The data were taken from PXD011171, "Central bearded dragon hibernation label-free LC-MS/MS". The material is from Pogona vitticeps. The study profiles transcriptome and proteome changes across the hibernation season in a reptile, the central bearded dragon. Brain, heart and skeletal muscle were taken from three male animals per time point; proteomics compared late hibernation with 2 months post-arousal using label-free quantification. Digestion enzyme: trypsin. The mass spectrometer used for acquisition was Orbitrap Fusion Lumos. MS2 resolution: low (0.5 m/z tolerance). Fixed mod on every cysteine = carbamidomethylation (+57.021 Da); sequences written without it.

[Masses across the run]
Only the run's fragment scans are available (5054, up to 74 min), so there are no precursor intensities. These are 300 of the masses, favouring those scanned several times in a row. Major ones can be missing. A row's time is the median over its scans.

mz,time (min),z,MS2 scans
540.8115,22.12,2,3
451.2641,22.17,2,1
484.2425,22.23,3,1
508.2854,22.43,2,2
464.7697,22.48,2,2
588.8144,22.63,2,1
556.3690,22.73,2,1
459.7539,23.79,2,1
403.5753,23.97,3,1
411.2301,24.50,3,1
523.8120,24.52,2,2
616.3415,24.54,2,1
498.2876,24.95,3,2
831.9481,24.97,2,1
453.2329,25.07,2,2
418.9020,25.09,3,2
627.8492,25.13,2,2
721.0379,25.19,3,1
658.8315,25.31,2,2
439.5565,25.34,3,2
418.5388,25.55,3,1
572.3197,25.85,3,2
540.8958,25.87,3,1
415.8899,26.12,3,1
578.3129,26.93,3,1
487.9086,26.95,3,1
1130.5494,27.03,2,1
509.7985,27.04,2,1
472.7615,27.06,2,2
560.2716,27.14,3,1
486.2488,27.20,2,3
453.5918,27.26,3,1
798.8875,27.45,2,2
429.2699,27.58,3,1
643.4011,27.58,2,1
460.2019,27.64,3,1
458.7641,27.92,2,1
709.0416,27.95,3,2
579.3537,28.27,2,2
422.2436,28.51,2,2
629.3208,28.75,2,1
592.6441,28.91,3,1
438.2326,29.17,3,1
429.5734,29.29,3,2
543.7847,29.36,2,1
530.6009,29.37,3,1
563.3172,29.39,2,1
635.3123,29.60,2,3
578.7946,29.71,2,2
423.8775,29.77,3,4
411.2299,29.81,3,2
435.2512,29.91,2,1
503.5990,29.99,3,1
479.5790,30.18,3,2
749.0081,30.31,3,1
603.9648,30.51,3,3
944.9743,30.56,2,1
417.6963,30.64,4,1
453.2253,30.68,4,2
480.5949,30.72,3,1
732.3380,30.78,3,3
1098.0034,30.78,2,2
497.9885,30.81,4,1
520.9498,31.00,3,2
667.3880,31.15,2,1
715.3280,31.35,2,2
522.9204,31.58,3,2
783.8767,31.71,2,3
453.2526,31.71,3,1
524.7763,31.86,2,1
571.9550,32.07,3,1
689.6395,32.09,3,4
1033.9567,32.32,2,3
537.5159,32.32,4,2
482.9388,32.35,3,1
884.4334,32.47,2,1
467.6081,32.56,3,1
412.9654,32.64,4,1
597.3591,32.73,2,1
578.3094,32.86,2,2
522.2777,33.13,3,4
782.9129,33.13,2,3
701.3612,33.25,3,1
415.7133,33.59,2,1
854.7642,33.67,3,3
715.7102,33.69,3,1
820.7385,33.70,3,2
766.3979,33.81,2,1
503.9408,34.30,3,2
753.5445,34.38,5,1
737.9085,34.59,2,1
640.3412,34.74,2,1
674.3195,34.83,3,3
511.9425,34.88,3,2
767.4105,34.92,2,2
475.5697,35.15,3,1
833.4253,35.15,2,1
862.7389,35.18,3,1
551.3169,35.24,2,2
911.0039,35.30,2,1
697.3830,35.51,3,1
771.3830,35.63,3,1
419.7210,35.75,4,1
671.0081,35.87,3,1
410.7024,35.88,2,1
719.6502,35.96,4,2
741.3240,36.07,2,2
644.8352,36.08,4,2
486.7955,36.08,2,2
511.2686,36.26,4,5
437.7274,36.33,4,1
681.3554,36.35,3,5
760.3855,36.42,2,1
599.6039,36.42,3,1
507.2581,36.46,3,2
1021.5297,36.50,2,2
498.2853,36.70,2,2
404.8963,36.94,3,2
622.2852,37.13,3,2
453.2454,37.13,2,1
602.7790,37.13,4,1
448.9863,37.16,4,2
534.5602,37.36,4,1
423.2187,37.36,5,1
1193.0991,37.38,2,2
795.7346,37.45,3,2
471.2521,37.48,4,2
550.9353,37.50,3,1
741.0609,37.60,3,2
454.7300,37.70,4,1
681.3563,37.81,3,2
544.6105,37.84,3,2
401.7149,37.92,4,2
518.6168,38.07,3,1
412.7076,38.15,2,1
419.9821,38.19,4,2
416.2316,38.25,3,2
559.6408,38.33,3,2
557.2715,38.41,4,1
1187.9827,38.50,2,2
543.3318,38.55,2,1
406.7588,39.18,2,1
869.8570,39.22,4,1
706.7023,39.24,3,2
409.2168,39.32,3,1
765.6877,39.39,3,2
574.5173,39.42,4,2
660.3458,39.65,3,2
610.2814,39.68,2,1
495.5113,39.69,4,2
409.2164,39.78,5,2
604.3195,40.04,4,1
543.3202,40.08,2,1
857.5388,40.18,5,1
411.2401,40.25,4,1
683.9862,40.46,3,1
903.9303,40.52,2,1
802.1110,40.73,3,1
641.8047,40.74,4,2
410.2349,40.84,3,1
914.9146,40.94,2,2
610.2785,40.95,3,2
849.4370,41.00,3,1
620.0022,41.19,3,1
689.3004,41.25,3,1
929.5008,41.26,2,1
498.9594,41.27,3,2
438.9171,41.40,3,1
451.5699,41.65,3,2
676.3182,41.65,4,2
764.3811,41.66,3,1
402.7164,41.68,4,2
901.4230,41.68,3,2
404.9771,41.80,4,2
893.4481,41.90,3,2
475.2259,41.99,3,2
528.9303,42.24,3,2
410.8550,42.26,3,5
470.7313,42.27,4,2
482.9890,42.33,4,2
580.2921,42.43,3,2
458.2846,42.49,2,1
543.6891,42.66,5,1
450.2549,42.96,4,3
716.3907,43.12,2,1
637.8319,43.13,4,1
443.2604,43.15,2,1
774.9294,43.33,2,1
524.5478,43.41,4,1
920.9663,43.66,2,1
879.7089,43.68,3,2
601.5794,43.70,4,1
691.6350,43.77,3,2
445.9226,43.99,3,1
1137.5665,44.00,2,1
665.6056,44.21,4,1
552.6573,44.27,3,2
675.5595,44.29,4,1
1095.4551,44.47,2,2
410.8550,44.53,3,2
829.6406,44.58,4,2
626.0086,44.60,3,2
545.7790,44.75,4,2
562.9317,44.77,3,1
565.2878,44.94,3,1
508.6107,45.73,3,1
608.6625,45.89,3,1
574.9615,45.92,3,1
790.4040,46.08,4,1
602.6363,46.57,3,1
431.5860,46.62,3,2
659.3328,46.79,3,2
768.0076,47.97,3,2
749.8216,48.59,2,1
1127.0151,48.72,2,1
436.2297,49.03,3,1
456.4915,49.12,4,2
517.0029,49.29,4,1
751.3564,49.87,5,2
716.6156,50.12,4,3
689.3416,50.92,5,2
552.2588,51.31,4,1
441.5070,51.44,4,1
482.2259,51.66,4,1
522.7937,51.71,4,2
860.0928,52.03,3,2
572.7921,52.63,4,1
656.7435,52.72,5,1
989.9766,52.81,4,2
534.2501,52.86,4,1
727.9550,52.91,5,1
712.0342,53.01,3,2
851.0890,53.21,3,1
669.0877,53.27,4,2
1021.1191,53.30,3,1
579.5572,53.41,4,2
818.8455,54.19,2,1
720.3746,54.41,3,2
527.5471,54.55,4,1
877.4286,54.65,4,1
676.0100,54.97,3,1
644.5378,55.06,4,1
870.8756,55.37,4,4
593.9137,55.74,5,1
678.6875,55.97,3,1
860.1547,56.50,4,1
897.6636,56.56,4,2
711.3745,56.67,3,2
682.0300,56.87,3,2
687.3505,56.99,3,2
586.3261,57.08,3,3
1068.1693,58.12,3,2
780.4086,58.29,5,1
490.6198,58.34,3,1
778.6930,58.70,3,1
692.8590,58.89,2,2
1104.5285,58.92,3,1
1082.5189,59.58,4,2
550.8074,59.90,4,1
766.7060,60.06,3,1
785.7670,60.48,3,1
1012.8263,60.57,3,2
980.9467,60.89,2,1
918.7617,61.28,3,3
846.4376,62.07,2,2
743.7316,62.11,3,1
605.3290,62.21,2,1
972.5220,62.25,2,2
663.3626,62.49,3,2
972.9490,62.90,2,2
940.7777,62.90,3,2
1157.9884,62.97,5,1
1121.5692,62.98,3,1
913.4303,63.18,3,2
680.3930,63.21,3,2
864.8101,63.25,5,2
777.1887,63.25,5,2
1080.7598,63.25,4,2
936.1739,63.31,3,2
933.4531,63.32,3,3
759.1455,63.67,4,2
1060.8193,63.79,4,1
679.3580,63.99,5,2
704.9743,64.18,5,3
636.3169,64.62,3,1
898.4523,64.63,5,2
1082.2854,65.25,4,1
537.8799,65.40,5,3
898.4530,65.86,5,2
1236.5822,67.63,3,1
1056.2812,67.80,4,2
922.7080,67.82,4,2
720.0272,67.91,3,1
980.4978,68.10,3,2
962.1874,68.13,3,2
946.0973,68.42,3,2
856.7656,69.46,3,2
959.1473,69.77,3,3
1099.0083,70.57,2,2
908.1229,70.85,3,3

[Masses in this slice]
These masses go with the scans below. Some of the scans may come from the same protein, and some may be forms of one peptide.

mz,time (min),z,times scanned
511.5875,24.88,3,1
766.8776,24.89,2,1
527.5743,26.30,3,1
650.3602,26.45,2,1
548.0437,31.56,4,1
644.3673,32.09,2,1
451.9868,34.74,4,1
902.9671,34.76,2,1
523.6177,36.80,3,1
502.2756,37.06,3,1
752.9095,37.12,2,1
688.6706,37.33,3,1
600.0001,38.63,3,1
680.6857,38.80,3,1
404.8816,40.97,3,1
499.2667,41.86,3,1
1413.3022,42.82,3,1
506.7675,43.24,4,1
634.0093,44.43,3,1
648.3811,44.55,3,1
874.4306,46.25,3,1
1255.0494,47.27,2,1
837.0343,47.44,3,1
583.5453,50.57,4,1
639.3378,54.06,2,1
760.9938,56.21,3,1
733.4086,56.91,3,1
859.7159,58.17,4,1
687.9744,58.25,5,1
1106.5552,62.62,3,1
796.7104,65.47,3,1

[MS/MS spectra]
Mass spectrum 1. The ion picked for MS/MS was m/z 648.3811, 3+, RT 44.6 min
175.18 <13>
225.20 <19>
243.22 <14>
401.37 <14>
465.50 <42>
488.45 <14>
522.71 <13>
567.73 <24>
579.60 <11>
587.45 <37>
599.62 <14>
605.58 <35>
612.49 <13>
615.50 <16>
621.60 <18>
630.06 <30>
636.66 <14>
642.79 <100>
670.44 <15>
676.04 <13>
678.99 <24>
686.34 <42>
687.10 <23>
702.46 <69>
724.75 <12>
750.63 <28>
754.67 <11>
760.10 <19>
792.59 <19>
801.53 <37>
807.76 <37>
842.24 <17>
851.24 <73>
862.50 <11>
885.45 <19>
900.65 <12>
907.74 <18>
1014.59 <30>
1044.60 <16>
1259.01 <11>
Suggested sequence: unknown

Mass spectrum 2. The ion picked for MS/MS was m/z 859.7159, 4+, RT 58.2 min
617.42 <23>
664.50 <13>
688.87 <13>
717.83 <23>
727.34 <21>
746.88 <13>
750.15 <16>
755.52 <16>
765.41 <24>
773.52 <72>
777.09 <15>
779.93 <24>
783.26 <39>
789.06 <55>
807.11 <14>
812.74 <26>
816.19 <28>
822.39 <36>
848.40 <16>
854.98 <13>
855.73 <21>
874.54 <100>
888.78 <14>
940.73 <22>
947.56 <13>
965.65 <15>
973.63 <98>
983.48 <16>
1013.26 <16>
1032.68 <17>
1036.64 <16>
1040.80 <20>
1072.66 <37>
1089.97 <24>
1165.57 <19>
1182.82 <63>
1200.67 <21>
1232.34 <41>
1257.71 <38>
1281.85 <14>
Suggested sequence: DGVVHGVTTVAEKTKEQVSNVGGAVVTGVTAVAQK
Confidence: strong, 90%
Other contenders: n/a
Protein: Alpha-synuclein (SNCA, A0A6J0U1H5)
Peak assignments:
- y6, 617.42
- b7, 664.50
- b8, 765.41
- y8, 773.52
- y17 2+, 779.93
- b24 3+, 789.06
- b9-H2O, 848.40
- y9, 874.54
- b27 3+, 888.78
- b10-H2O, 947.56
- b10, 965.65
- y10, 973.63
- b19 2+, 983.48
- b11, 1036.64
- b20 2+, 1040.80
- y11, 1072.66
- b21 2+, 1089.97
- b12, 1165.57
- b24 2+, 1182.82
- y13, 1200.67
- b25 2+, 1232.34
- y14, 1257.71
- b26 2+, 1281.85

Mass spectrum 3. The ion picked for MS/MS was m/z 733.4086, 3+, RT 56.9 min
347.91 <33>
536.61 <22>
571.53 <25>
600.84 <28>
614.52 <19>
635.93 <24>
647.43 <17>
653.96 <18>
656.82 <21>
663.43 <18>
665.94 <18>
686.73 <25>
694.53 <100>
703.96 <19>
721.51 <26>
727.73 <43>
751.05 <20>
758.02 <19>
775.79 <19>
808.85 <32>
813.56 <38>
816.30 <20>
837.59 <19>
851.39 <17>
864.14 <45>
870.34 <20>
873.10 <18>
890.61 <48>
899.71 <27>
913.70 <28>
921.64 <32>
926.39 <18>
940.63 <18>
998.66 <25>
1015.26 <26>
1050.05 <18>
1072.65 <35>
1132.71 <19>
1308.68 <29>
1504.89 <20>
Suggested sequence: ASTLVTPSHGDLEPVPLLVPR
Confidence: strong, 90%
Other contenders: n/a
Protein: TP53-binding protein 1 isoform X1 (TP53BP1, A0ABM5EWY4)
Peak assignments:
- y6 2+, 347.91
- y18 3+, 647.43
- y6, 694.53
- y13 2+, 721.51
- precursor-H2O 3+, 727.73
- y15 2+, 813.56
- y16 2+, 864.14
- y8, 890.61
- y17 2+, 913.70
- y10, 1132.71
- b13, 1308.68
- b15, 1504.89

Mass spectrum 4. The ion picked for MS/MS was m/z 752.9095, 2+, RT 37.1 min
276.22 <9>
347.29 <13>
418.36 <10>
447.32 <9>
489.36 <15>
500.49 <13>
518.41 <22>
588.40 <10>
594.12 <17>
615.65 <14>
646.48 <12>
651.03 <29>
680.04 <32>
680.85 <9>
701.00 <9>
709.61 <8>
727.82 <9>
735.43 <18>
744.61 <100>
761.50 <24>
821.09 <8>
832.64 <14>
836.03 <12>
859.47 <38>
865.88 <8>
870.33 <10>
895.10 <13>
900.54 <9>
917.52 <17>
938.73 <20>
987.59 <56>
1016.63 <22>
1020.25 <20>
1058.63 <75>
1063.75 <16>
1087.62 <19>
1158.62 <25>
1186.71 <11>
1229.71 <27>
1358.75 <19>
Suggested sequence: GFNKAKDGVVAAAEK
Confidence: very strong, 99%
Other contenders: n/a
Protein: Alpha-synuclein (SNCA, A0A6J0U1H5)
Peak assignments:
- y2, 276.22
- y3, 347.29
- y4, 418.36
- b4, 447.32
- y5, 489.36
- b5, 518.41
- y6, 588.40
- y12 2+, 594.12
- b6, 646.48
- y13 2+, 651.03
- b14 2+, 680.04
- b7, 761.50
- y9, 859.47
- b9-NH3, 900.54
- b9, 917.52
- y10, 987.59
- b10, 1016.63
- y11, 1058.63
- b11, 1087.62
- b12, 1158.62
- y12, 1186.71
- b13, 1229.71
- b14, 1358.75

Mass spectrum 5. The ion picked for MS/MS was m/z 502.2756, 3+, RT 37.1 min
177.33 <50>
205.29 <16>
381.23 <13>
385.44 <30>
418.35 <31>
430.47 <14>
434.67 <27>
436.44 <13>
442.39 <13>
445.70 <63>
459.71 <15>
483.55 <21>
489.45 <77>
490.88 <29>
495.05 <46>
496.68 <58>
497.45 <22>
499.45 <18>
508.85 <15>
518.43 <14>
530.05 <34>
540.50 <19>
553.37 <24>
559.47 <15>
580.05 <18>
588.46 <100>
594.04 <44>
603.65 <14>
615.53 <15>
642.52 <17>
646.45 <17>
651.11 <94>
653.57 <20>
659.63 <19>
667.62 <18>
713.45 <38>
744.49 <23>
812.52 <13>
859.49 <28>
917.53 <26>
The same neutral mass as scan 4, at another charge and at about the same time. Recurring here: scan 4's b6, b9, y4, y5, y6, y9, y12 2+ and y13 2+.
Suggested sequence: GFNKAKDGVVAAAEK
Confidence: very strong, 99%
Other contenders: n/a
Protein: Alpha-synuclein (SNCA, A0A6J0U1H5)
Peak assignments:
- b2, 205.29
- y4, 418.35
- y9 2+, 430.47
- y13 3+, 434.67
- b9 2+, 459.71
- y14 3+, 483.55
- y5, 489.45
- precursor-H2O 3+, 496.68
- b10 2+, 508.85
- b5, 518.43
- y11 2+, 530.05
- b12 2+, 580.05
- y6, 588.46
- y12 2+, 594.04
- b13 2+, 615.53
- b6, 646.45
- y13 2+, 651.11
- y8, 744.49
- y9, 859.49
- b9, 917.53

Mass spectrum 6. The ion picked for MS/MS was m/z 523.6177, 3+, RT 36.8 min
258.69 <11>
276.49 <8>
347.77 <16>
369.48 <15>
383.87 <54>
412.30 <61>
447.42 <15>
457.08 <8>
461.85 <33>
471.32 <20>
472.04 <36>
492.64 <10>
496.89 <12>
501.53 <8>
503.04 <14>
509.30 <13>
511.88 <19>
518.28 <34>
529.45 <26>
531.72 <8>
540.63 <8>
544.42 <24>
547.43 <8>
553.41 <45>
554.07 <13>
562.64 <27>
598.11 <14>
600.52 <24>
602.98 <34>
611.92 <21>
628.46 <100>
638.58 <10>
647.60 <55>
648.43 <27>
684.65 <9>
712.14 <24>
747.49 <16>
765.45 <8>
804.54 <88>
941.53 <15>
Suggested sequence: TRDGVVHGVTTVAEK
Confidence: very strong, 99%
Other contenders: n/a
Protein: Alpha-synuclein (SNCA, A0A6J0U1H5)
Peak assignments:
- y10 3+, 347.77
- y9 2+, 471.32
- b10-H2O 2+, 503.04
- b10 2+ or y10-H2O 2+, 511.88
- b5 or y5-H2O, 529.45
- y5, 547.43
- b11-H2O 2+, 553.41
- b11 2+, 562.64
- b12-H2O 2+, 602.98
- b12 2+, 611.92
- b6, 628.46
- b13-H2O 2+, 638.58
- b13 2+, 647.60
- y6, 648.43
- b14 2+, 712.14
- y7, 747.49
- b7, 765.45
- y8, 804.54
- y9, 941.53

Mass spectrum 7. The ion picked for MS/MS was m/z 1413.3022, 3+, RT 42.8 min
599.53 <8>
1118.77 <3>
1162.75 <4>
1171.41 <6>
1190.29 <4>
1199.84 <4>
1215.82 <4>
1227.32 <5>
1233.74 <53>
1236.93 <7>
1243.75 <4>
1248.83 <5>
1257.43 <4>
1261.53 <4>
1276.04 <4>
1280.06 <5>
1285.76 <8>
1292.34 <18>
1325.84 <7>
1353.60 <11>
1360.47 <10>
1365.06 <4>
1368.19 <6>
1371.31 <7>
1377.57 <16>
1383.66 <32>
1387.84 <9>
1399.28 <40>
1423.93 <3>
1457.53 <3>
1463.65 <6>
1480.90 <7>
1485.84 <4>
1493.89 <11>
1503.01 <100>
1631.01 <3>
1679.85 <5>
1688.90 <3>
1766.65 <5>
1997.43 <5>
Suggested sequence: SRTASLTSAGSVDGSRPRACTHSESSEAMGQVNHTMEVSC
Confidence: strong, 90%
Other contenders: n/a
Protein: Protein NDRG4 isoform X1 (NDRG4, A0ABM5EU35)
Peak assignments:
- b6-NH3, 599.53
- b12, 1118.77
- b13, 1233.74
- b24 2+, 1236.93
- y11, 1261.53
- b25 2+, 1280.06
- b37 3+, 1292.34
- b15, 1377.57
- b27 2+, 1387.84
- b28 2+, 1423.93
- y13, 1463.65
- y27 2+, 1503.01
- b17, 1631.01
- y16, 1766.65

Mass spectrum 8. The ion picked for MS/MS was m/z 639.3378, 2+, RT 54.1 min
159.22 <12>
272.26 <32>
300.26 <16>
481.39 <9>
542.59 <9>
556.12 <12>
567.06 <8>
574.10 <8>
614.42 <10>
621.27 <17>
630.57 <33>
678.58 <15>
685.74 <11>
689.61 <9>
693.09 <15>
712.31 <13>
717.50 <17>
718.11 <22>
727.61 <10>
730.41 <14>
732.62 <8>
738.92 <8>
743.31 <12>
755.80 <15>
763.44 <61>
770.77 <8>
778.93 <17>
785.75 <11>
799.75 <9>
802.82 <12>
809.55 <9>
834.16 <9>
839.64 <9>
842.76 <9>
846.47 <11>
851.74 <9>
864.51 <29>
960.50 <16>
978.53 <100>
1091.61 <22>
Suggested sequence: WLNTPNTYLR
Confidence: weak, 60%
Other contenders: n/a
Protein: Beta-adducin isoform X1 (ADD2, A0ABM5EP43), if the peptide is right
Peak assignments:
- a2, 272.26
- b2, 300.26
- precursor-H2O 2+, 630.57
- y6, 763.44
- y7-H2O, 846.47
- y7, 864.51
- y8-H2O, 960.50
- y8, 978.53
- y9, 1091.61

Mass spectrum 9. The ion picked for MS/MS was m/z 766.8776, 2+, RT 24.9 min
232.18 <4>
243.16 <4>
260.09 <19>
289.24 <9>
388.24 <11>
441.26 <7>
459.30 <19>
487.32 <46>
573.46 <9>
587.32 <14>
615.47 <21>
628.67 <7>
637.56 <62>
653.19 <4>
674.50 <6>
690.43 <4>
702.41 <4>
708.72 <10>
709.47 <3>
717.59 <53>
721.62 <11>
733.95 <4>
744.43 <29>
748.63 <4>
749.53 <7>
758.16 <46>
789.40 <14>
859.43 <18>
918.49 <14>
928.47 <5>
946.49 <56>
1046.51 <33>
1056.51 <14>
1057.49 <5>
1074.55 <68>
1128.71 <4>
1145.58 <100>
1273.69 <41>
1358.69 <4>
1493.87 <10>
Suggested sequence: VCKAQSDEKPQSR
Confidence: very strong, 99%
Other contenders: n/a
Protein: TP53-binding protein 1 isoform X1 (TP53BP1, A0ABM5EWY4)
Peak assignments:
- a2, 232.18
- b2-NH3, 243.16
- b2, 260.09
- b3, 388.24
- b4-H2O, 441.26
- b4, 459.30
- y4, 487.32
- y10 2+, 573.46
- b5, 587.32
- y5, 615.47
- y11 2+, 637.56
- b6, 674.50
- y12 2+, 717.59
- y6, 744.43
- precursor-H2O 2+, 758.16
- b7, 789.40
- y7, 859.43
- b8, 918.49
- y8-H2O, 928.47
- y8, 946.49
- b9, 1046.51
- y9-H2O, 1056.51
- y9, 1074.55
- y10, 1145.58
- y11, 1273.69
- b12, 1358.69

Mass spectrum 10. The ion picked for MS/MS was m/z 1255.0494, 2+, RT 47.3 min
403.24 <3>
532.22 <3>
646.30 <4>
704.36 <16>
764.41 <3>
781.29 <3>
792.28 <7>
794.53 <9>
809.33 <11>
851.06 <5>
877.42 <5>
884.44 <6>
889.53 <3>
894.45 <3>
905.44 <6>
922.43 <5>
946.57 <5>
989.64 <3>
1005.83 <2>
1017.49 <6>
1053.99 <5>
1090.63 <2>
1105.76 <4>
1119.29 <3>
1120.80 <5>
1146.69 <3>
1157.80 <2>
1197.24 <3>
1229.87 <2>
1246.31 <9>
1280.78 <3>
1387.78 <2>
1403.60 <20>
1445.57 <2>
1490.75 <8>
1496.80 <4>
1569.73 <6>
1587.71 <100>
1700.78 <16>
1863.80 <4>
Suggested sequence: CLEENYLPSPCEAGGKPCSAGGR
Confidence: very strong, 99%
Other contenders: n/a
Protein: Vasotocin-neurophysin VT-like isoform X2 (LOC110091671, A0A6J0VH49)
Peak assignments:
- b3, 403.24
- b4, 532.22
- b5, 646.30
- y7, 704.36
- a6, 781.29
- b6-NH3, 792.28
- y16 2+, 794.53
- b6, 809.33
- y17 2+, 851.06
- y9, 889.53
- a7, 894.45
- b7-NH3, 905.44
- b7, 922.43
- y10, 946.57
- y19 2+, 989.64
- y11, 1017.49
- y20 2+, 1053.99
- y12, 1146.69
- precursor-H2O 2+, 1246.31
- y14, 1403.60
- y15, 1490.75
- y16-H2O, 1569.73
- y16, 1587.71
- y17, 1700.78
- y18, 1863.80

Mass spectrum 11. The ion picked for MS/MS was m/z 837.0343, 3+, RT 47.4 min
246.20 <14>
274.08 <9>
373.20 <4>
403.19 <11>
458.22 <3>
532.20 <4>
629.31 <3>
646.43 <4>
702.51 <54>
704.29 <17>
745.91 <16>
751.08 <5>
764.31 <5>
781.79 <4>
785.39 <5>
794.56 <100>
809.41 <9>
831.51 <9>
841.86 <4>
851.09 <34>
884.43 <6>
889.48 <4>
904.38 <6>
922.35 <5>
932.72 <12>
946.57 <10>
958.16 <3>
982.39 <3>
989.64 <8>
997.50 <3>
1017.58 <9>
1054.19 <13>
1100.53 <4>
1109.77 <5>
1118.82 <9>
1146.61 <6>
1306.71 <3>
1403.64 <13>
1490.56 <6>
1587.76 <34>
The same neutral mass as scan 10, in a different charge state and at about the same time. Recurring here: scan 10's y12, y14, y15, y16, y16 2+, y17 2+, y19 2+ and y20 2+.
Suggested sequence: CLEENYLPSPCEAGGKPCSAGGR
Confidence: very strong, 99%
Other contenders: n/a
Protein: Vasotocin-neurophysin VT-like isoform X2 (LOC110091671, A0A6J0VH49)
Peak assignments:
- a2, 246.20
- b2, 274.08
- b3, 403.19
- b4, 532.20
- b5-NH3, 629.31
- b5, 646.43
- y14 2+, 702.51
- y7, 704.29
- y15 2+, 745.91
- y16-H2O 2+, 785.39
- y16 2+, 794.56
- b6, 809.41
- y17-H2O 2+, 841.86
- y17 2+, 851.09
- y9, 889.48
- b7-H2O, 904.38
- b7, 922.35
- y18 2+, 932.72
- y10, 946.57
- y19 2+, 989.64
- y11, 1017.58
- y20 2+, 1054.19
- y21 2+, 1118.82
- y12, 1146.61
- y13, 1306.71
- y14, 1403.64
- y15, 1490.56
- y16, 1587.76

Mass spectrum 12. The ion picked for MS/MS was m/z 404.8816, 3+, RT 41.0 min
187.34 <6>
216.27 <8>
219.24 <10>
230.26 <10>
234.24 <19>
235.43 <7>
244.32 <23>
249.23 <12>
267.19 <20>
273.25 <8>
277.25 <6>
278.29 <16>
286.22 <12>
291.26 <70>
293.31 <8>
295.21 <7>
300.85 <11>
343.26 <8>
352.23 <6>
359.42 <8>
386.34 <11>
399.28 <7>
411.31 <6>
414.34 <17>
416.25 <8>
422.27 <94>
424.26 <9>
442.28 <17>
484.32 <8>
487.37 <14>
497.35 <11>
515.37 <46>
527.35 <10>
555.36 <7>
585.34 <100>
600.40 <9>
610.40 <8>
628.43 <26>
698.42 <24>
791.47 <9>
Suggested sequence: TKEGVLYMGSK
Confidence: very strong, 99%
Other contenders: n/a
Protein: Alpha-synuclein (SNCA, A0A6J0U1H5)
Peak assignments:
- y2-H2O, 216.27
- b2, 230.26
- y2, 234.24
- b5-H2O 2+, 249.23
- y3-H2O, 273.25
- y3, 291.26
- y5 2+, 293.31
- b3, 359.42
- b4, 416.25
- y4, 422.27
- b5-H2O, 497.35
- b5, 515.37
- y5, 585.34
- b6-H2O, 610.40
- b6, 628.43
- y6, 698.42
- b7, 791.47

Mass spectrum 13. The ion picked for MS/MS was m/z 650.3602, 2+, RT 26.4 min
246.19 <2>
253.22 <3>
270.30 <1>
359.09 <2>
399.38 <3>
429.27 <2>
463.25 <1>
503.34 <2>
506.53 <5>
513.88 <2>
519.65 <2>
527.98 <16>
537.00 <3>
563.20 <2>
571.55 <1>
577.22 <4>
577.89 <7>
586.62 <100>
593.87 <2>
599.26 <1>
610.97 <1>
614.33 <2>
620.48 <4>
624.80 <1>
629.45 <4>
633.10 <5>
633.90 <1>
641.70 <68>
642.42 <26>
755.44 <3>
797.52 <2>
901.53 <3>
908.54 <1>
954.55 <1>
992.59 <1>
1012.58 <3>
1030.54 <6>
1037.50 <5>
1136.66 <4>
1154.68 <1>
Suggested sequence: IREQNRQEVK
Confidence: very strong, 99%
Other contenders: n/a
Protein: Beta-adducin isoform X1 (ADD2, A0ABM5EP43)
Peak assignments:
- b2-NH3, 253.22
- b3, 399.38
- b8 2+, 527.98
- precursor-H2O 2+, 641.70
- y6-H2O, 755.44
- y7, 901.53
- y8-H2O, 1012.58
- y8, 1030.54
- b8-NH3, 1037.50
- b9-NH3, 1136.66

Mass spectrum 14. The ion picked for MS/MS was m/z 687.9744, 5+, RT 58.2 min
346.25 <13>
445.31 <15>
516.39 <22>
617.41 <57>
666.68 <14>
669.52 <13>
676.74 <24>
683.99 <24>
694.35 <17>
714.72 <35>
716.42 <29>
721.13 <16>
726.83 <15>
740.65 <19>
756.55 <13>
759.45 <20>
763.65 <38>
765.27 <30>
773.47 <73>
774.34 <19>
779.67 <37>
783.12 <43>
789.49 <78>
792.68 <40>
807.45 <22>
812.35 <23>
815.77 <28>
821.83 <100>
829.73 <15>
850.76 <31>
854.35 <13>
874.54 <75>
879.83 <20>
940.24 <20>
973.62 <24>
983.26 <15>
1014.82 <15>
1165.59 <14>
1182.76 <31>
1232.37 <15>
Same neutral mass as scan 2, in a different charge state and at about the same time. Shared peaks include that scan's b12, b24 2+, b25 2+, y6, y8, y9, y10 and y17 2+.
Suggested sequence: DGVVHGVTTVAEKTKEQVSNVGGAVVTGVTAVAQK
Confidence: strong, 90%
Other contenders: n/a
Protein: Alpha-synuclein (SNCA, A0A6J0U1H5)
Peak assignments:
- y3, 346.25
- y4, 445.31
- y5, 516.39
- y6, 617.41
- b20 3+, 694.35
- y7, 716.42
- y8-NH3, 756.55
- b23 3+ or b8, 765.27
- y8, 773.47
- y8 iso1, 774.34
- y17 2+, 779.67
- b25 3+, 821.83
- y9, 874.54
- b18 2+, 940.24
- y10, 973.62
- b12, 1165.59
- b24 2+, 1182.76
- b25 2+, 1232.37

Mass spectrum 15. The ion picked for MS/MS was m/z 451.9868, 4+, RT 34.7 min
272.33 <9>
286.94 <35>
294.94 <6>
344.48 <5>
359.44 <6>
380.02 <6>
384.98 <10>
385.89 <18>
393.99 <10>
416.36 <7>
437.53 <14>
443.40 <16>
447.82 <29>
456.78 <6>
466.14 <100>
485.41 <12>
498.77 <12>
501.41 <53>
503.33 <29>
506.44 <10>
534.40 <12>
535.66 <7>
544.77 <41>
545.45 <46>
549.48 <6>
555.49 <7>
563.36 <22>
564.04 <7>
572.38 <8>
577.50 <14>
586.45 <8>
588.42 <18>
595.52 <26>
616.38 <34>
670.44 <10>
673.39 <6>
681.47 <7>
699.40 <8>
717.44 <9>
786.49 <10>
Suggested sequence: SRTASLTSAGSVDGSRPR
Confidence: very strong, 99%
Other contenders: n/a
Protein: Protein NDRG4 isoform X1 (NDRG4, A0ABM5EU35)
Peak assignments:
- y2, 272.33
- y5 2+, 286.94
- y6 2+, 344.48
- b7 2+, 359.44
- y7 2+ or b8-H2O 2+, 393.99
- b4, 416.36
- precursor-H2O 4+, 447.82
- y9-H2O 2+, 456.78
- y9 2+, 466.14
- y10 2+, 501.41
- b5, 503.33
- y11 2+, 544.77
- y5, 572.38
- y12-H2O 2+, 586.45
- a6, 588.42
- y12 2+, 595.52
- b6, 616.38
- y6-NH3, 670.44
- b7-H2O, 699.40
- b7, 717.44
- y7, 786.49

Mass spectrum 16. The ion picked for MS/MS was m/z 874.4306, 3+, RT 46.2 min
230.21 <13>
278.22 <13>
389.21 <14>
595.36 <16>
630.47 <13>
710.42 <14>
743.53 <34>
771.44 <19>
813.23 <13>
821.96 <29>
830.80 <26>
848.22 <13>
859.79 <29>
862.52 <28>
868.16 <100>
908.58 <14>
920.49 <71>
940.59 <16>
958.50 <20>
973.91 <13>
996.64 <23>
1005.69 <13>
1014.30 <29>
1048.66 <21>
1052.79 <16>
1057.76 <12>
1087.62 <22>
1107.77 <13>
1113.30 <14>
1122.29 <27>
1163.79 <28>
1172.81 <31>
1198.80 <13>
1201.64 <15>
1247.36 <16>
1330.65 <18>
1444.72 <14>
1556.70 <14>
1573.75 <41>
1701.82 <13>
Suggested sequence: KPYQLISQENENEKPLDSETKM
Confidence: very strong, 99%
Other contenders: n/a
Protein: Amino acid transporter (SLC1A3, A0A6J0TUR8)
Peak assignments:
- y2, 278.22
- b3, 389.21
- y5, 595.36
- b5, 630.47
- y6, 710.42
- b6, 743.53
- precursor-H2O 3+, 868.16
- y8, 920.49
- b8-H2O, 940.59
- b8, 958.50
- y17 2+, 996.64
- b17 2+, 1014.30
- y9, 1048.66
- b18 2+, 1057.76
- b9, 1087.62
- b19-H2O 2+, 1113.30
- b19 2+, 1122.29
- b20-H2O 2+, 1163.79
- b20 2+, 1172.81
- y20 2+, 1198.80
- b10, 1201.64
- y21 2+, 1247.36
- b11, 1330.65
- b12, 1444.72
- b13, 1573.75
- b14, 1701.82

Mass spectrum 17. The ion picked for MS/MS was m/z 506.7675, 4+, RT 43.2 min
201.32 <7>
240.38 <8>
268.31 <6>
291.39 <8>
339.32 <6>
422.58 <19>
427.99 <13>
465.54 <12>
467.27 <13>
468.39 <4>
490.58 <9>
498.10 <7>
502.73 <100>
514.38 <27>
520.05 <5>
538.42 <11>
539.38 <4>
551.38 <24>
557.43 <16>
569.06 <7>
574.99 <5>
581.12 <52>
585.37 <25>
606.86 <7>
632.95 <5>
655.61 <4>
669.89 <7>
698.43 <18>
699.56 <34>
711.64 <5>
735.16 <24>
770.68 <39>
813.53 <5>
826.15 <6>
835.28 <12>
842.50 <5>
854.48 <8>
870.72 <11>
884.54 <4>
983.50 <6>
Compared with scan 12, the neutral mass is about 811.42 Da heavier. Recurring here: scan 12's y3, y5 and y6.
Suggested sequence: QGVAEAAGKTKEGVLYMGSK
Confidence: very strong, 99%
Other contenders: n/a
Protein: Alpha-synuclein (SNCA, A0A6J0U1H5)
Peak assignments:
- y3, 291.39
- b4-NH3, 339.32
- y8 2+, 427.99
- b5-H2O, 467.27
- b5-H2O iso1, 468.39
- y14 3+, 490.58
- precursor-H2O 4+, 502.73
- y15 3+, 514.38
- b6-H2O, 538.42
- y16-H2O 3+ or y16-NH3 3+, 551.38
- y16 3+, 557.43
- y17 3+, 581.12
- y5, 585.37
- y11 2+, 606.86
- y6, 698.43
- y13 2+, 699.56
- b15-H2O 2+, 711.64
- y14 2+, 735.16
- y15 2+, 770.68
- y16-H2O 2+, 826.15
- y16 2+, 835.28
- y8, 854.48
- y17 2+, 870.72
- y9, 983.50

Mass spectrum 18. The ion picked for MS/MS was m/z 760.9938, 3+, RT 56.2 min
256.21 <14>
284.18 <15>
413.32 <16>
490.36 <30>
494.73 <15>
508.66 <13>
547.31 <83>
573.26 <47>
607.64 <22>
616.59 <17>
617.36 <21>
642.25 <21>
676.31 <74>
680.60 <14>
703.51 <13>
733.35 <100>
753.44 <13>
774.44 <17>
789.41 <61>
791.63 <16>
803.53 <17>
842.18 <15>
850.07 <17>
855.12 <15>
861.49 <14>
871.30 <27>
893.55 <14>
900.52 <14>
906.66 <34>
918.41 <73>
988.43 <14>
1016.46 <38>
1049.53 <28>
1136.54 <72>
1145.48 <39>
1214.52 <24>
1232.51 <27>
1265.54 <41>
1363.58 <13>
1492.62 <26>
Suggested sequence: SRDDVCPWESMELEGPSMR
Confidence: very strong, 99%
Other contenders: n/a
Protein: Probable G-protein coupled receptor 179 (GPR179, A0A6J0T1G7)
Peak assignments:
- y4, 490.36
- b8 2+, 508.66
- y5, 547.31
- b5 or b9 2+, 573.26
- b10 2+, 616.59
- y6, 676.31
- b6, 733.35
- y7, 789.41
- b13 2+, 803.53
- y14 2+, 855.12
- y8-H2O, 900.52
- y8, 918.41
- b17 2+ or a8, 988.43
- b8, 1016.46
- y9, 1049.53
- y10, 1136.54
- b9, 1145.48
- b10-H2O, 1214.52
- b10, 1232.51
- y11, 1265.54
- b11, 1363.58
- b12, 1492.62

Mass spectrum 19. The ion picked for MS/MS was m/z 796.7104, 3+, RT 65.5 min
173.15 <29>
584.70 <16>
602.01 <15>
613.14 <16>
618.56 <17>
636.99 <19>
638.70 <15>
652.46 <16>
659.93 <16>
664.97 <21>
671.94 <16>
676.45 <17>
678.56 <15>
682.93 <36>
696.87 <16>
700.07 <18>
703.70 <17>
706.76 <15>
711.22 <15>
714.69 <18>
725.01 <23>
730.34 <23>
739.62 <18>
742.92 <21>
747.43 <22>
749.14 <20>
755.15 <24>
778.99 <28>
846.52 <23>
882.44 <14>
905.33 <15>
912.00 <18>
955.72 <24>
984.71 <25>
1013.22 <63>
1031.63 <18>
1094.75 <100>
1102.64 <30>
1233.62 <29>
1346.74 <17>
Suggested sequence: TVYGGGCSEMLMANAVMELAKR
Confidence: very strong, 99%
Other contenders: n/a
Protein: T-complex protein 1 subunit beta (CCT2, A0A6J0T3Y7)
Peak assignments:
- a2, 173.15
- y12-H2O 2+, 664.97
- y13 2+, 739.62
- y6, 747.43
- y7, 846.52
- y18 2+, 984.71
- y19 2+, 1013.22
- y9, 1031.63
- y20 2+, 1094.75
- y10, 1102.64
- y11, 1233.62
- y12, 1346.74

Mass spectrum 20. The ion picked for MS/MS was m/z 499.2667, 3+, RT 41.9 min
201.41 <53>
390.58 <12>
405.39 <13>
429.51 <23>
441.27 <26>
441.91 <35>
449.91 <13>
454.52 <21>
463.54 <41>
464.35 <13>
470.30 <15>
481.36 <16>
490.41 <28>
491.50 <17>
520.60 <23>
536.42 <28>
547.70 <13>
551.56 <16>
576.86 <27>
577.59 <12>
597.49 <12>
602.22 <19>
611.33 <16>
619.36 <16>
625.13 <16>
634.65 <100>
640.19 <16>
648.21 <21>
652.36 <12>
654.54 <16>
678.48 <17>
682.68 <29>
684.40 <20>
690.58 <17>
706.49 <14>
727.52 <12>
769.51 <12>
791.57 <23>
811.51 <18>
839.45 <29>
Suggested sequence: DLDINRPGSVPNAK
Confidence: very strong, 99%
Other contenders: n/a
Protein: Protein NDRG4 isoform X1 (NDRG4, A0ABM5EU35)
Peak assignments:
- b8 2+, 441.27
- y9 2+, 463.54
- y10 2+, 520.60
- y11 2+, 576.86
- y12 2+, 634.65
- b12 2+, 640.19
- b6, 727.52
- y8, 769.51

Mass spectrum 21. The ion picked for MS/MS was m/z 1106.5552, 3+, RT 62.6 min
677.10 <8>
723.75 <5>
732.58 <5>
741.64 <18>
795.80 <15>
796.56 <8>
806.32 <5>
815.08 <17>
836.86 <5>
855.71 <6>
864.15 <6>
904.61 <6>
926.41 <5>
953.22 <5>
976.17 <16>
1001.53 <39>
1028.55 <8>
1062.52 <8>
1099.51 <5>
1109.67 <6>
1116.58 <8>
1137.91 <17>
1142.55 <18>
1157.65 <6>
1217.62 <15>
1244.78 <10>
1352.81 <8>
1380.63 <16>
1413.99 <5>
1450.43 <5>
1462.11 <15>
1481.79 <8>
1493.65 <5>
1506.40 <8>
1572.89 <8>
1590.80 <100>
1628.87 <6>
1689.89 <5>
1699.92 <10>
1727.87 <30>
Suggested sequence: SSSGTPIRIENPNQFVPLYTDPQEVLEMR
Confidence: strong, 90%
Other contenders: n/a
Protein: Beta-adducin isoform X1 (ADD2, A0ABM5EP43)
Peak assignments:
- b14-H2O 2+, 732.58
- b14 2+, 741.64
- y13 2+, 795.80
- b15 2+, 815.08
- y8, 1001.53
- b10, 1028.55
- y9-NH3, 1099.51
- y9, 1116.58
- b11, 1142.55
- y10, 1217.62
- y11, 1380.63
- b14, 1481.79
- y12, 1493.65
- y13, 1590.80
- b15, 1628.87
- y14, 1689.89
- a16, 1699.92
- b16, 1727.87

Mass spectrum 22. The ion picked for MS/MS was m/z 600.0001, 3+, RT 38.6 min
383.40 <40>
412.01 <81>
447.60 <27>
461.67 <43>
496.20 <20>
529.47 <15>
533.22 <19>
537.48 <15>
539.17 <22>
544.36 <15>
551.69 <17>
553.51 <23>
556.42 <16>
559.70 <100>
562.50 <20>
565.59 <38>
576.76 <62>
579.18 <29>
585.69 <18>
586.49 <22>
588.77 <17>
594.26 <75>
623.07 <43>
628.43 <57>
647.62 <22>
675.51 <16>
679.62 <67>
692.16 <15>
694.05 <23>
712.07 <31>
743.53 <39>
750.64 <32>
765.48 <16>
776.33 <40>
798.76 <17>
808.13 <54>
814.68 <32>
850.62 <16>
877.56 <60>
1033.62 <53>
Relative to scan 6, the neutral mass is about 229.15 Da heavier. Shared peaks include scan 6's b6, b7, b11 2+, b13 2+ and b14 2+. Moved by the same mass, divided by the ion's charge: scan 6's y6 to 877.56 (y8 here), y8 to 1033.62 (y10 here), y9 2+ to 585.69 (y11 2+ here).
Suggested sequence: TRDGVVHGVTTVAEKTK
Confidence: very strong, 99%
Other contenders: n/a
Protein: Alpha-synuclein (SNCA, A0A6J0U1H5)
Peak assignments:
- b7 2+, 383.40
- b8 2+, 412.01
- b9 2+, 461.67
- b5, 529.47
- b16 3+, 551.69
- b11-H2O 2+, 553.51
- b11 2+, 562.50
- y11 2+, 585.69
- precursor-H2O 3+, 594.26
- b6, 628.43
- b13 2+, 647.62
- y6, 675.51
- b14 2+, 712.07
- b7, 765.48
- b15 2+ or y7, 776.33
- y8, 877.56
- y10, 1033.62

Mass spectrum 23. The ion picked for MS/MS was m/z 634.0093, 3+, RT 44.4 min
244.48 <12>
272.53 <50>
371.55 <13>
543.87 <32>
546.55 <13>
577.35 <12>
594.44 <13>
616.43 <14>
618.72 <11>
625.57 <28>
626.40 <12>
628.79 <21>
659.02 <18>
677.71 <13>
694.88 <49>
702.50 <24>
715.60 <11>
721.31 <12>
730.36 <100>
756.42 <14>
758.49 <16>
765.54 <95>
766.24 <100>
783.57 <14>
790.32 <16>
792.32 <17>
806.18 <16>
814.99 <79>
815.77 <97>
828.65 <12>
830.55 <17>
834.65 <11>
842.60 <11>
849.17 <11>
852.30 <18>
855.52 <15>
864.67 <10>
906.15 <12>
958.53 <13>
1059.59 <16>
Suggested sequence: DGVVAAAEKTKQGVAEAAGK
Confidence: very strong, 99%
Other contenders: n/a
Protein: Alpha-synuclein (SNCA, A0A6J0U1H5)
Peak assignments:
- b3, 272.53
- b4, 371.55
- y17 3+, 543.87
- y6, 546.55
- y12 2+, 594.44
- b13 2+, 628.79
- y13 2+, 659.02
- y8, 702.50
- y15 2+, 730.36
- y16 2+, 765.54
- y17-H2O 2+, 806.18
- y17 2+, 814.99
- y9, 830.55
- b18 2+, 849.17
- y18 2+, 864.67
- y10, 958.53
- y11, 1059.59

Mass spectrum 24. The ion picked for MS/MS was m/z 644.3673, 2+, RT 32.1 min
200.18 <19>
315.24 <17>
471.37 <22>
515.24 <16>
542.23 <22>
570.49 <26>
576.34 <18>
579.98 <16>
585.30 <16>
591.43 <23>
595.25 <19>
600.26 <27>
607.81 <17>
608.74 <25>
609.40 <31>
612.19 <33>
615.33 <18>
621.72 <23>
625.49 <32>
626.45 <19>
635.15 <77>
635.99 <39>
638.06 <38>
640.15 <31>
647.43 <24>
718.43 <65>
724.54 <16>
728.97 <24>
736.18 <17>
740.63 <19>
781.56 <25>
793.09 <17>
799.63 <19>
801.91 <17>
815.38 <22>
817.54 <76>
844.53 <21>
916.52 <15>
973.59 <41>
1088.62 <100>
Suggested sequence: AKDGVVAAAEKTK
Confidence: very strong, 99%
Other contenders: n/a
Protein: Alpha-synuclein (SNCA, A0A6J0U1H5)
Peak assignments:
- b2, 200.18
- b3, 315.24
- b5, 471.37
- b6, 570.49
- y5, 576.34
- precursor-H2O 2+, 635.15
- y6, 647.43
- y7, 718.43
- y8, 817.54
- y9, 916.52
- y10, 973.59
- y11, 1088.62

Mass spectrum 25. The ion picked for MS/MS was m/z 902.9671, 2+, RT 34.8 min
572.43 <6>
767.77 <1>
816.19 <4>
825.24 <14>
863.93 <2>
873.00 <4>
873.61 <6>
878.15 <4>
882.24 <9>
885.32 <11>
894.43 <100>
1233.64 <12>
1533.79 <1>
Suggested sequence: SRTASLTSAGSVDGSRPR
Confidence: weak, 60%
Other contenders: n/a
Protein: Protein NDRG4 isoform X1 (NDRG4, A0ABM5EU35), if the peptide is right
Peak assignments:
- y5, 572.43
- b17 2+, 816.19
- y8, 873.61
- precursor-H2O 2+, 894.43
- b13, 1233.64
- b16, 1533.79

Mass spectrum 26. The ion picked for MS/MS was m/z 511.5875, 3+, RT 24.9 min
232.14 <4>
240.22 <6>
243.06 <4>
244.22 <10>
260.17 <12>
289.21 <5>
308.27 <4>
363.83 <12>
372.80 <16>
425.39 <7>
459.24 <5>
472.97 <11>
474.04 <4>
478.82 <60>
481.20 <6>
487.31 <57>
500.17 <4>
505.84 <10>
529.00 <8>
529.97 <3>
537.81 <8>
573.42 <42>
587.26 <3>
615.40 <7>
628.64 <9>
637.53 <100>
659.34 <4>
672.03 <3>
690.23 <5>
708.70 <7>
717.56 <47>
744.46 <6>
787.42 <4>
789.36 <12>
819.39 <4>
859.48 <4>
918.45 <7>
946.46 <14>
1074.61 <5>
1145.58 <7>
Same neutral mass as scan 9, at another charge and at about the same time. Shared peaks include that scan's y6, y7, y8, y9, y10, y10 2+, y11 2+ and y12 2+.
Suggested sequence: VCKAQSDEKPQSR
Confidence: very strong, 99%
Other contenders: n/a
Protein: TP53-binding protein 1 isoform X1 (TP53BP1, A0ABM5EWY4)
Peak assignments:
- a2, 232.14
- y2-H2O or y4 2+, 244.22
- b2, 260.17
- y5 2+, 308.27
- y6-H2O 2+, 363.83
- y6 2+, 372.80
- b4, 459.24
- y12-H2O 3+ or y12-NH3 3+, 472.97
- y12 3+, 478.82
- y4, 487.31
- precursor-H2O 3+, 505.84
- y9 2+, 537.81
- y10 2+, 573.42
- b5, 587.26
- y5, 615.40
- y11-H2O 2+, 628.64
- y11 2+, 637.53
- y12 2+, 717.56
- y6, 744.46
- b7, 789.36
- y7, 859.48
- b8, 918.45
- y8, 946.46
- y9, 1074.61
- y10, 1145.58

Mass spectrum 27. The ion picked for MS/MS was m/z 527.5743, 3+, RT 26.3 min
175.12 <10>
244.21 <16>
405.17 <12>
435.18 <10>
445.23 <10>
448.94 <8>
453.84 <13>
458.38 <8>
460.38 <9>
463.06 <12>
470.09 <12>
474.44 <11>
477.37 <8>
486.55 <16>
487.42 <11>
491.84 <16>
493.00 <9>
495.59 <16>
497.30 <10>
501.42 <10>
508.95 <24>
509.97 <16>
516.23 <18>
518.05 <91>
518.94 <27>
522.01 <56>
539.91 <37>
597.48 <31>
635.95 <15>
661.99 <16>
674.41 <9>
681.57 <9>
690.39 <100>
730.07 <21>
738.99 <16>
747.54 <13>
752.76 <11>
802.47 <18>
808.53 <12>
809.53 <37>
Suggested sequence: SNGEDTRSGNKMER
Confidence: very strong, 99%
Other contenders: n/a
Protein: Amino acid transporter (SLC1A3, A0A6J0TUR8)
Peak assignments:
- y1, 175.12
- y3, 435.18
- precursor-H2O 3+, 522.01
- y9 2+, 539.91
- y10 2+, 597.48
- y11 2+, 661.99
- y12 2+, 690.39
- y13 2+, 747.54

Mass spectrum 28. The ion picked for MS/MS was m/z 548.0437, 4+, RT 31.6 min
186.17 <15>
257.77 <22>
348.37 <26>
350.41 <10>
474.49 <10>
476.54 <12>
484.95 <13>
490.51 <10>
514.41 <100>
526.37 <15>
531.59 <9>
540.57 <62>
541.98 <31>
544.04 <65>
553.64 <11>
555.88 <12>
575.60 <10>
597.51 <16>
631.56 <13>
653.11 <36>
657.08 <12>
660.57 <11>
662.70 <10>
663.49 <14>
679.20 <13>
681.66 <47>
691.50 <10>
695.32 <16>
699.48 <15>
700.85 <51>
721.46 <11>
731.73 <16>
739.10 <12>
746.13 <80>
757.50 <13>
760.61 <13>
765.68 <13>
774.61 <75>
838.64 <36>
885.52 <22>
Suggested sequence: IGRRPDQQQPQGEGKPIER
Confidence: strong, 90%
Other contenders: n/a
Protein: SERPINE1 mRNA-binding protein 1 isoform X1 (SERBP1, A0A6J0TVA7)
Peak assignments:
- y4 2+, 257.77
- b6 2+, 348.37
- y6 2+, 350.41
- b8 2+, 476.54
- y4, 514.41
- b9 2+, 540.57
- y10 2+, 555.88
- b11 2+, 653.11
- b12 2+, 681.66
- b6, 695.32
- y6, 699.48
- y13-H2O 2+, 739.10
- b13 2+, 746.13
- b14 2+, 774.61
- b15 2+, 838.64
- y8, 885.52

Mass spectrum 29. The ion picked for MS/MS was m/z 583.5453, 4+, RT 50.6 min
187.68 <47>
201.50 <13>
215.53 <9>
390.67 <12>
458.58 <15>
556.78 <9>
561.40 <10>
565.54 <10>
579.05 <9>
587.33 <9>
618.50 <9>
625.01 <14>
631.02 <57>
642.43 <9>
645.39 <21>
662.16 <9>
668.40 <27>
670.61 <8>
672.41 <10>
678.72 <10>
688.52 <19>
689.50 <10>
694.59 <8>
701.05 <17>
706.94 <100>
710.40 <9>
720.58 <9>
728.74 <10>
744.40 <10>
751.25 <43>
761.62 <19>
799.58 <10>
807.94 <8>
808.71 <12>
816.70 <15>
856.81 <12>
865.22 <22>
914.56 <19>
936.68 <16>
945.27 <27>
Suggested sequence: TIDLCNNPMTKEPKLQAAMR
Confidence: strong, 90%
Other contenders: n/a
Protein: UDP-glucose:glycoprotein glucosyltransferase 1 isoform X1 (UGGT1, A0A6J0T6Z6)
Peak assignments:
- precursor-H2O 4+, 579.05
- y6-NH3, 672.41
- y13 2+, 751.25
- y14 2+, 807.94
- y15 2+, 865.22
- y8, 914.56
- y16 2+, 945.27

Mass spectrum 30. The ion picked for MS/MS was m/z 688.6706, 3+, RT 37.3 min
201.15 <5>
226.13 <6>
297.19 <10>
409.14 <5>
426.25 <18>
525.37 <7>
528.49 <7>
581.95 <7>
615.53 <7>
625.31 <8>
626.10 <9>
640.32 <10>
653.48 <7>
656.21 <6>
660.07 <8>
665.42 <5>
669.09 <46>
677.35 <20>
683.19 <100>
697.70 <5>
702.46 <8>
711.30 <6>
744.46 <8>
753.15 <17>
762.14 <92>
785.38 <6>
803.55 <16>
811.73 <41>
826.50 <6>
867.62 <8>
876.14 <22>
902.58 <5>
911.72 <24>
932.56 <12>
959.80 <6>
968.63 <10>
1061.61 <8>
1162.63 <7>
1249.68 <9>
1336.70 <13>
Suggested sequence: QNAEVWSSTEETSSPKRK
Confidence: very strong, 99%
Other contenders: n/a
Protein: Sorbin and SH3 domain-containing protein 2 isoform X3 (SORBS2, A0ABM5GIN2)
Peak assignments:
- b2-NH3, 226.13
- b3-NH3, 297.19
- b4-NH3, 426.25
- b5-NH3, 525.37
- y4, 528.49
- y10 2+, 581.95
- y5, 615.53
- y11 2+, 625.31
- b17 3+ or y17-H2O 3+, 640.32
- y12-H2O 2+, 660.07
- y12 2+, 669.09
- y6, 702.46
- b6-NH3, 711.30
- y13-H2O 2+, 753.15
- y13 2+, 762.14
- y7, 803.55
- y14 2+, 811.73
- y15 2+, 876.14
- y16 2+, 911.72
- y8, 932.56
- y17 2+, 968.63
- y9, 1061.61
- y10, 1162.63
- y11, 1249.68
- y12, 1336.70

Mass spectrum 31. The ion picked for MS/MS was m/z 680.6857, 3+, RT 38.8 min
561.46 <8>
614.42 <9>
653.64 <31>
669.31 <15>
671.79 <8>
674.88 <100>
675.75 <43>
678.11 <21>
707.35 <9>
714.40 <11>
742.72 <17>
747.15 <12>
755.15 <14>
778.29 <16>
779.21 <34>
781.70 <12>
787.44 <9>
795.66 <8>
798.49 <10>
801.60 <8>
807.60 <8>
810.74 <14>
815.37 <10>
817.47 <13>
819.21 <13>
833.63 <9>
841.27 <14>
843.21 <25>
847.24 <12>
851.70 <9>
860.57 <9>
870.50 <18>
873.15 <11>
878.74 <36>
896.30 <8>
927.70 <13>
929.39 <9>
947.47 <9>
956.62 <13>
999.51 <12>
Relative to scan 17, this peptide measures about 15.99 Da heavier. Moved by the same mass, divided by the ion's charge: scan 17's y6 to 714.40, y8 to 870.50, y9 to 999.51, y13 2+ to 707.35, y16 2+ to 843.21.
Suggested sequence: QGVAEAAGKTKEGVLYM[Oxidation]GSK
Confidence: very strong, 99%
Other contenders: n/a
Protein: Alpha-synuclein (SNCA, A0A6J0U1H5)
Peak assignments:
- b13 2+, 614.42
- precursor-H2O 3+, 674.88
- y13 2+, 707.35
- y6, 714.40
- y16 2+, 843.21
- y8, 870.50
- y17 2+, 878.74
- y19 2+, 956.62
- y9, 999.51

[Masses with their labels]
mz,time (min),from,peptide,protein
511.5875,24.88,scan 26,VCKAQSDEKPQSR,TP53BP1
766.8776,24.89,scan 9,VCKAQSDEKPQSR,TP53BP1
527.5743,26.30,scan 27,SNGEDTRSGNKMER,SLC1A3
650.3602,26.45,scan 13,IREQNRQEVK,ADD2
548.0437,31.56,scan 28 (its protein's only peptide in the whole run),IGRRPDQQQPQGEGKPIER,SERBP1 (rests on one peptide)
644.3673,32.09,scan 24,AKDGVVAAAEKTK,SNCA
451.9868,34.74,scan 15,SRTASLTSAGSVDGSRPR,NDRG4
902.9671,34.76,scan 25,SRTASLTSAGSVDGSRPR (uncertain),"NDRG4, if the peptide is right"
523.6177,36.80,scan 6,TRDGVVHGVTTVAEK,SNCA
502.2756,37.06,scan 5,GFNKAKDGVVAAAEK,SNCA
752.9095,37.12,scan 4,GFNKAKDGVVAAAEK,SNCA
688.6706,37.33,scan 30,QNAEVWSSTEETSSPKRK,SORBS2
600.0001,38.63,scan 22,TRDGVVHGVTTVAEKTK,SNCA
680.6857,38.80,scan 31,QGVAEAAGKTKEGVLYM[Oxidation]GSK,SNCA
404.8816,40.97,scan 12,TKEGVLYMGSK,SNCA
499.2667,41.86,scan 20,DLDINRPGSVPNAK,NDRG4
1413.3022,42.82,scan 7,SRTASLTSAGSVDGSRPRACTHSESSEAMGQVNHTMEVSC,NDRG4
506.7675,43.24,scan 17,QGVAEAAGKTKEGVLYMGSK,SNCA
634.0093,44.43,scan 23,DGVVAAAEKTKQGVAEAAGK,SNCA
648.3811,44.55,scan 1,no label,-
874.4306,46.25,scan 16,KPYQLISQENENEKPLDSETKM,SLC1A3
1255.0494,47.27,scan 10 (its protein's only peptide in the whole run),CLEENYLPSPCEAGGKPCSAGGR,Vasotocin-neurophysin VT-like isoform X2 (A0A6J0VH49) (rests on one peptide)
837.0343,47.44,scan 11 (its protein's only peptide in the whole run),CLEENYLPSPCEAGGKPCSAGGR,Vasotocin-neurophysin VT-like isoform X2 (A0A6J0VH49) (rests on one peptide)
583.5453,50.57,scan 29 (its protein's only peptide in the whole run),TIDLCNNPMTKEPKLQAAMR,UGGT1 (rests on one peptide)
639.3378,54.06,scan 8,WLNTPNTYLR (uncertain),"ADD2, if the peptide is right"
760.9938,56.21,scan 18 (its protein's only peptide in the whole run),SRDDVCPWESMELEGPSMR,GPR179 (rests on one peptide)
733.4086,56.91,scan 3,ASTLVTPSHGDLEPVPLLVPR,TP53BP1
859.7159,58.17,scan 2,DGVVHGVTTVAEKTKEQVSNVGGAVVTGVTAVAQK,SNCA
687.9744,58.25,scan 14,DGVVHGVTTVAEKTKEQVSNVGGAVVTGVTAVAQK,SNCA
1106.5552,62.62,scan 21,SSSGTPIRIENPNQFVPLYTDPQEVLEMR,ADD2
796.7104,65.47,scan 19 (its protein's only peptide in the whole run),TVYGGGCSEMLMANAVMELAKR,CCT2 (rests on one peptide)

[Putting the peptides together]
- Scans 2, 4, 5, 6, 12, 14, 17, 22, 23, 24 and 31: 8 peptides of Alpha-synuclein (SNCA, A0A6J0U1H5). These scans cover residues 7-80 of its 140 residues.
- Scans 3, 9 and 26: 2 peptides of TP53-binding protein 1 isoform X1 (TP53BP1, A0ABM5EWY4). These scans cover residues 340-360 and 893-905 of its 1827 residues.
- Scans 7, 15 and 20: 3 peptides of Protein NDRG4 isoform X1 (NDRG4, A0ABM5EU35). These scans cover residues 261-274 and 364-403 of its 403 residues. Scan 25 may belong here too.
- Scans 13 and 21: 2 peptides of Beta-adducin isoform X1 (ADD2, A0ABM5EP43). These scans cover residues 470-498 and 501-510 of its 730 residues. Scan 8 may belong here too.
- Scans 16 and 27: 2 peptides of Amino acid transporter (SLC1A3, A0A6J0TUR8). These scans cover residues 4-17 and 522-543 of its 543 residues.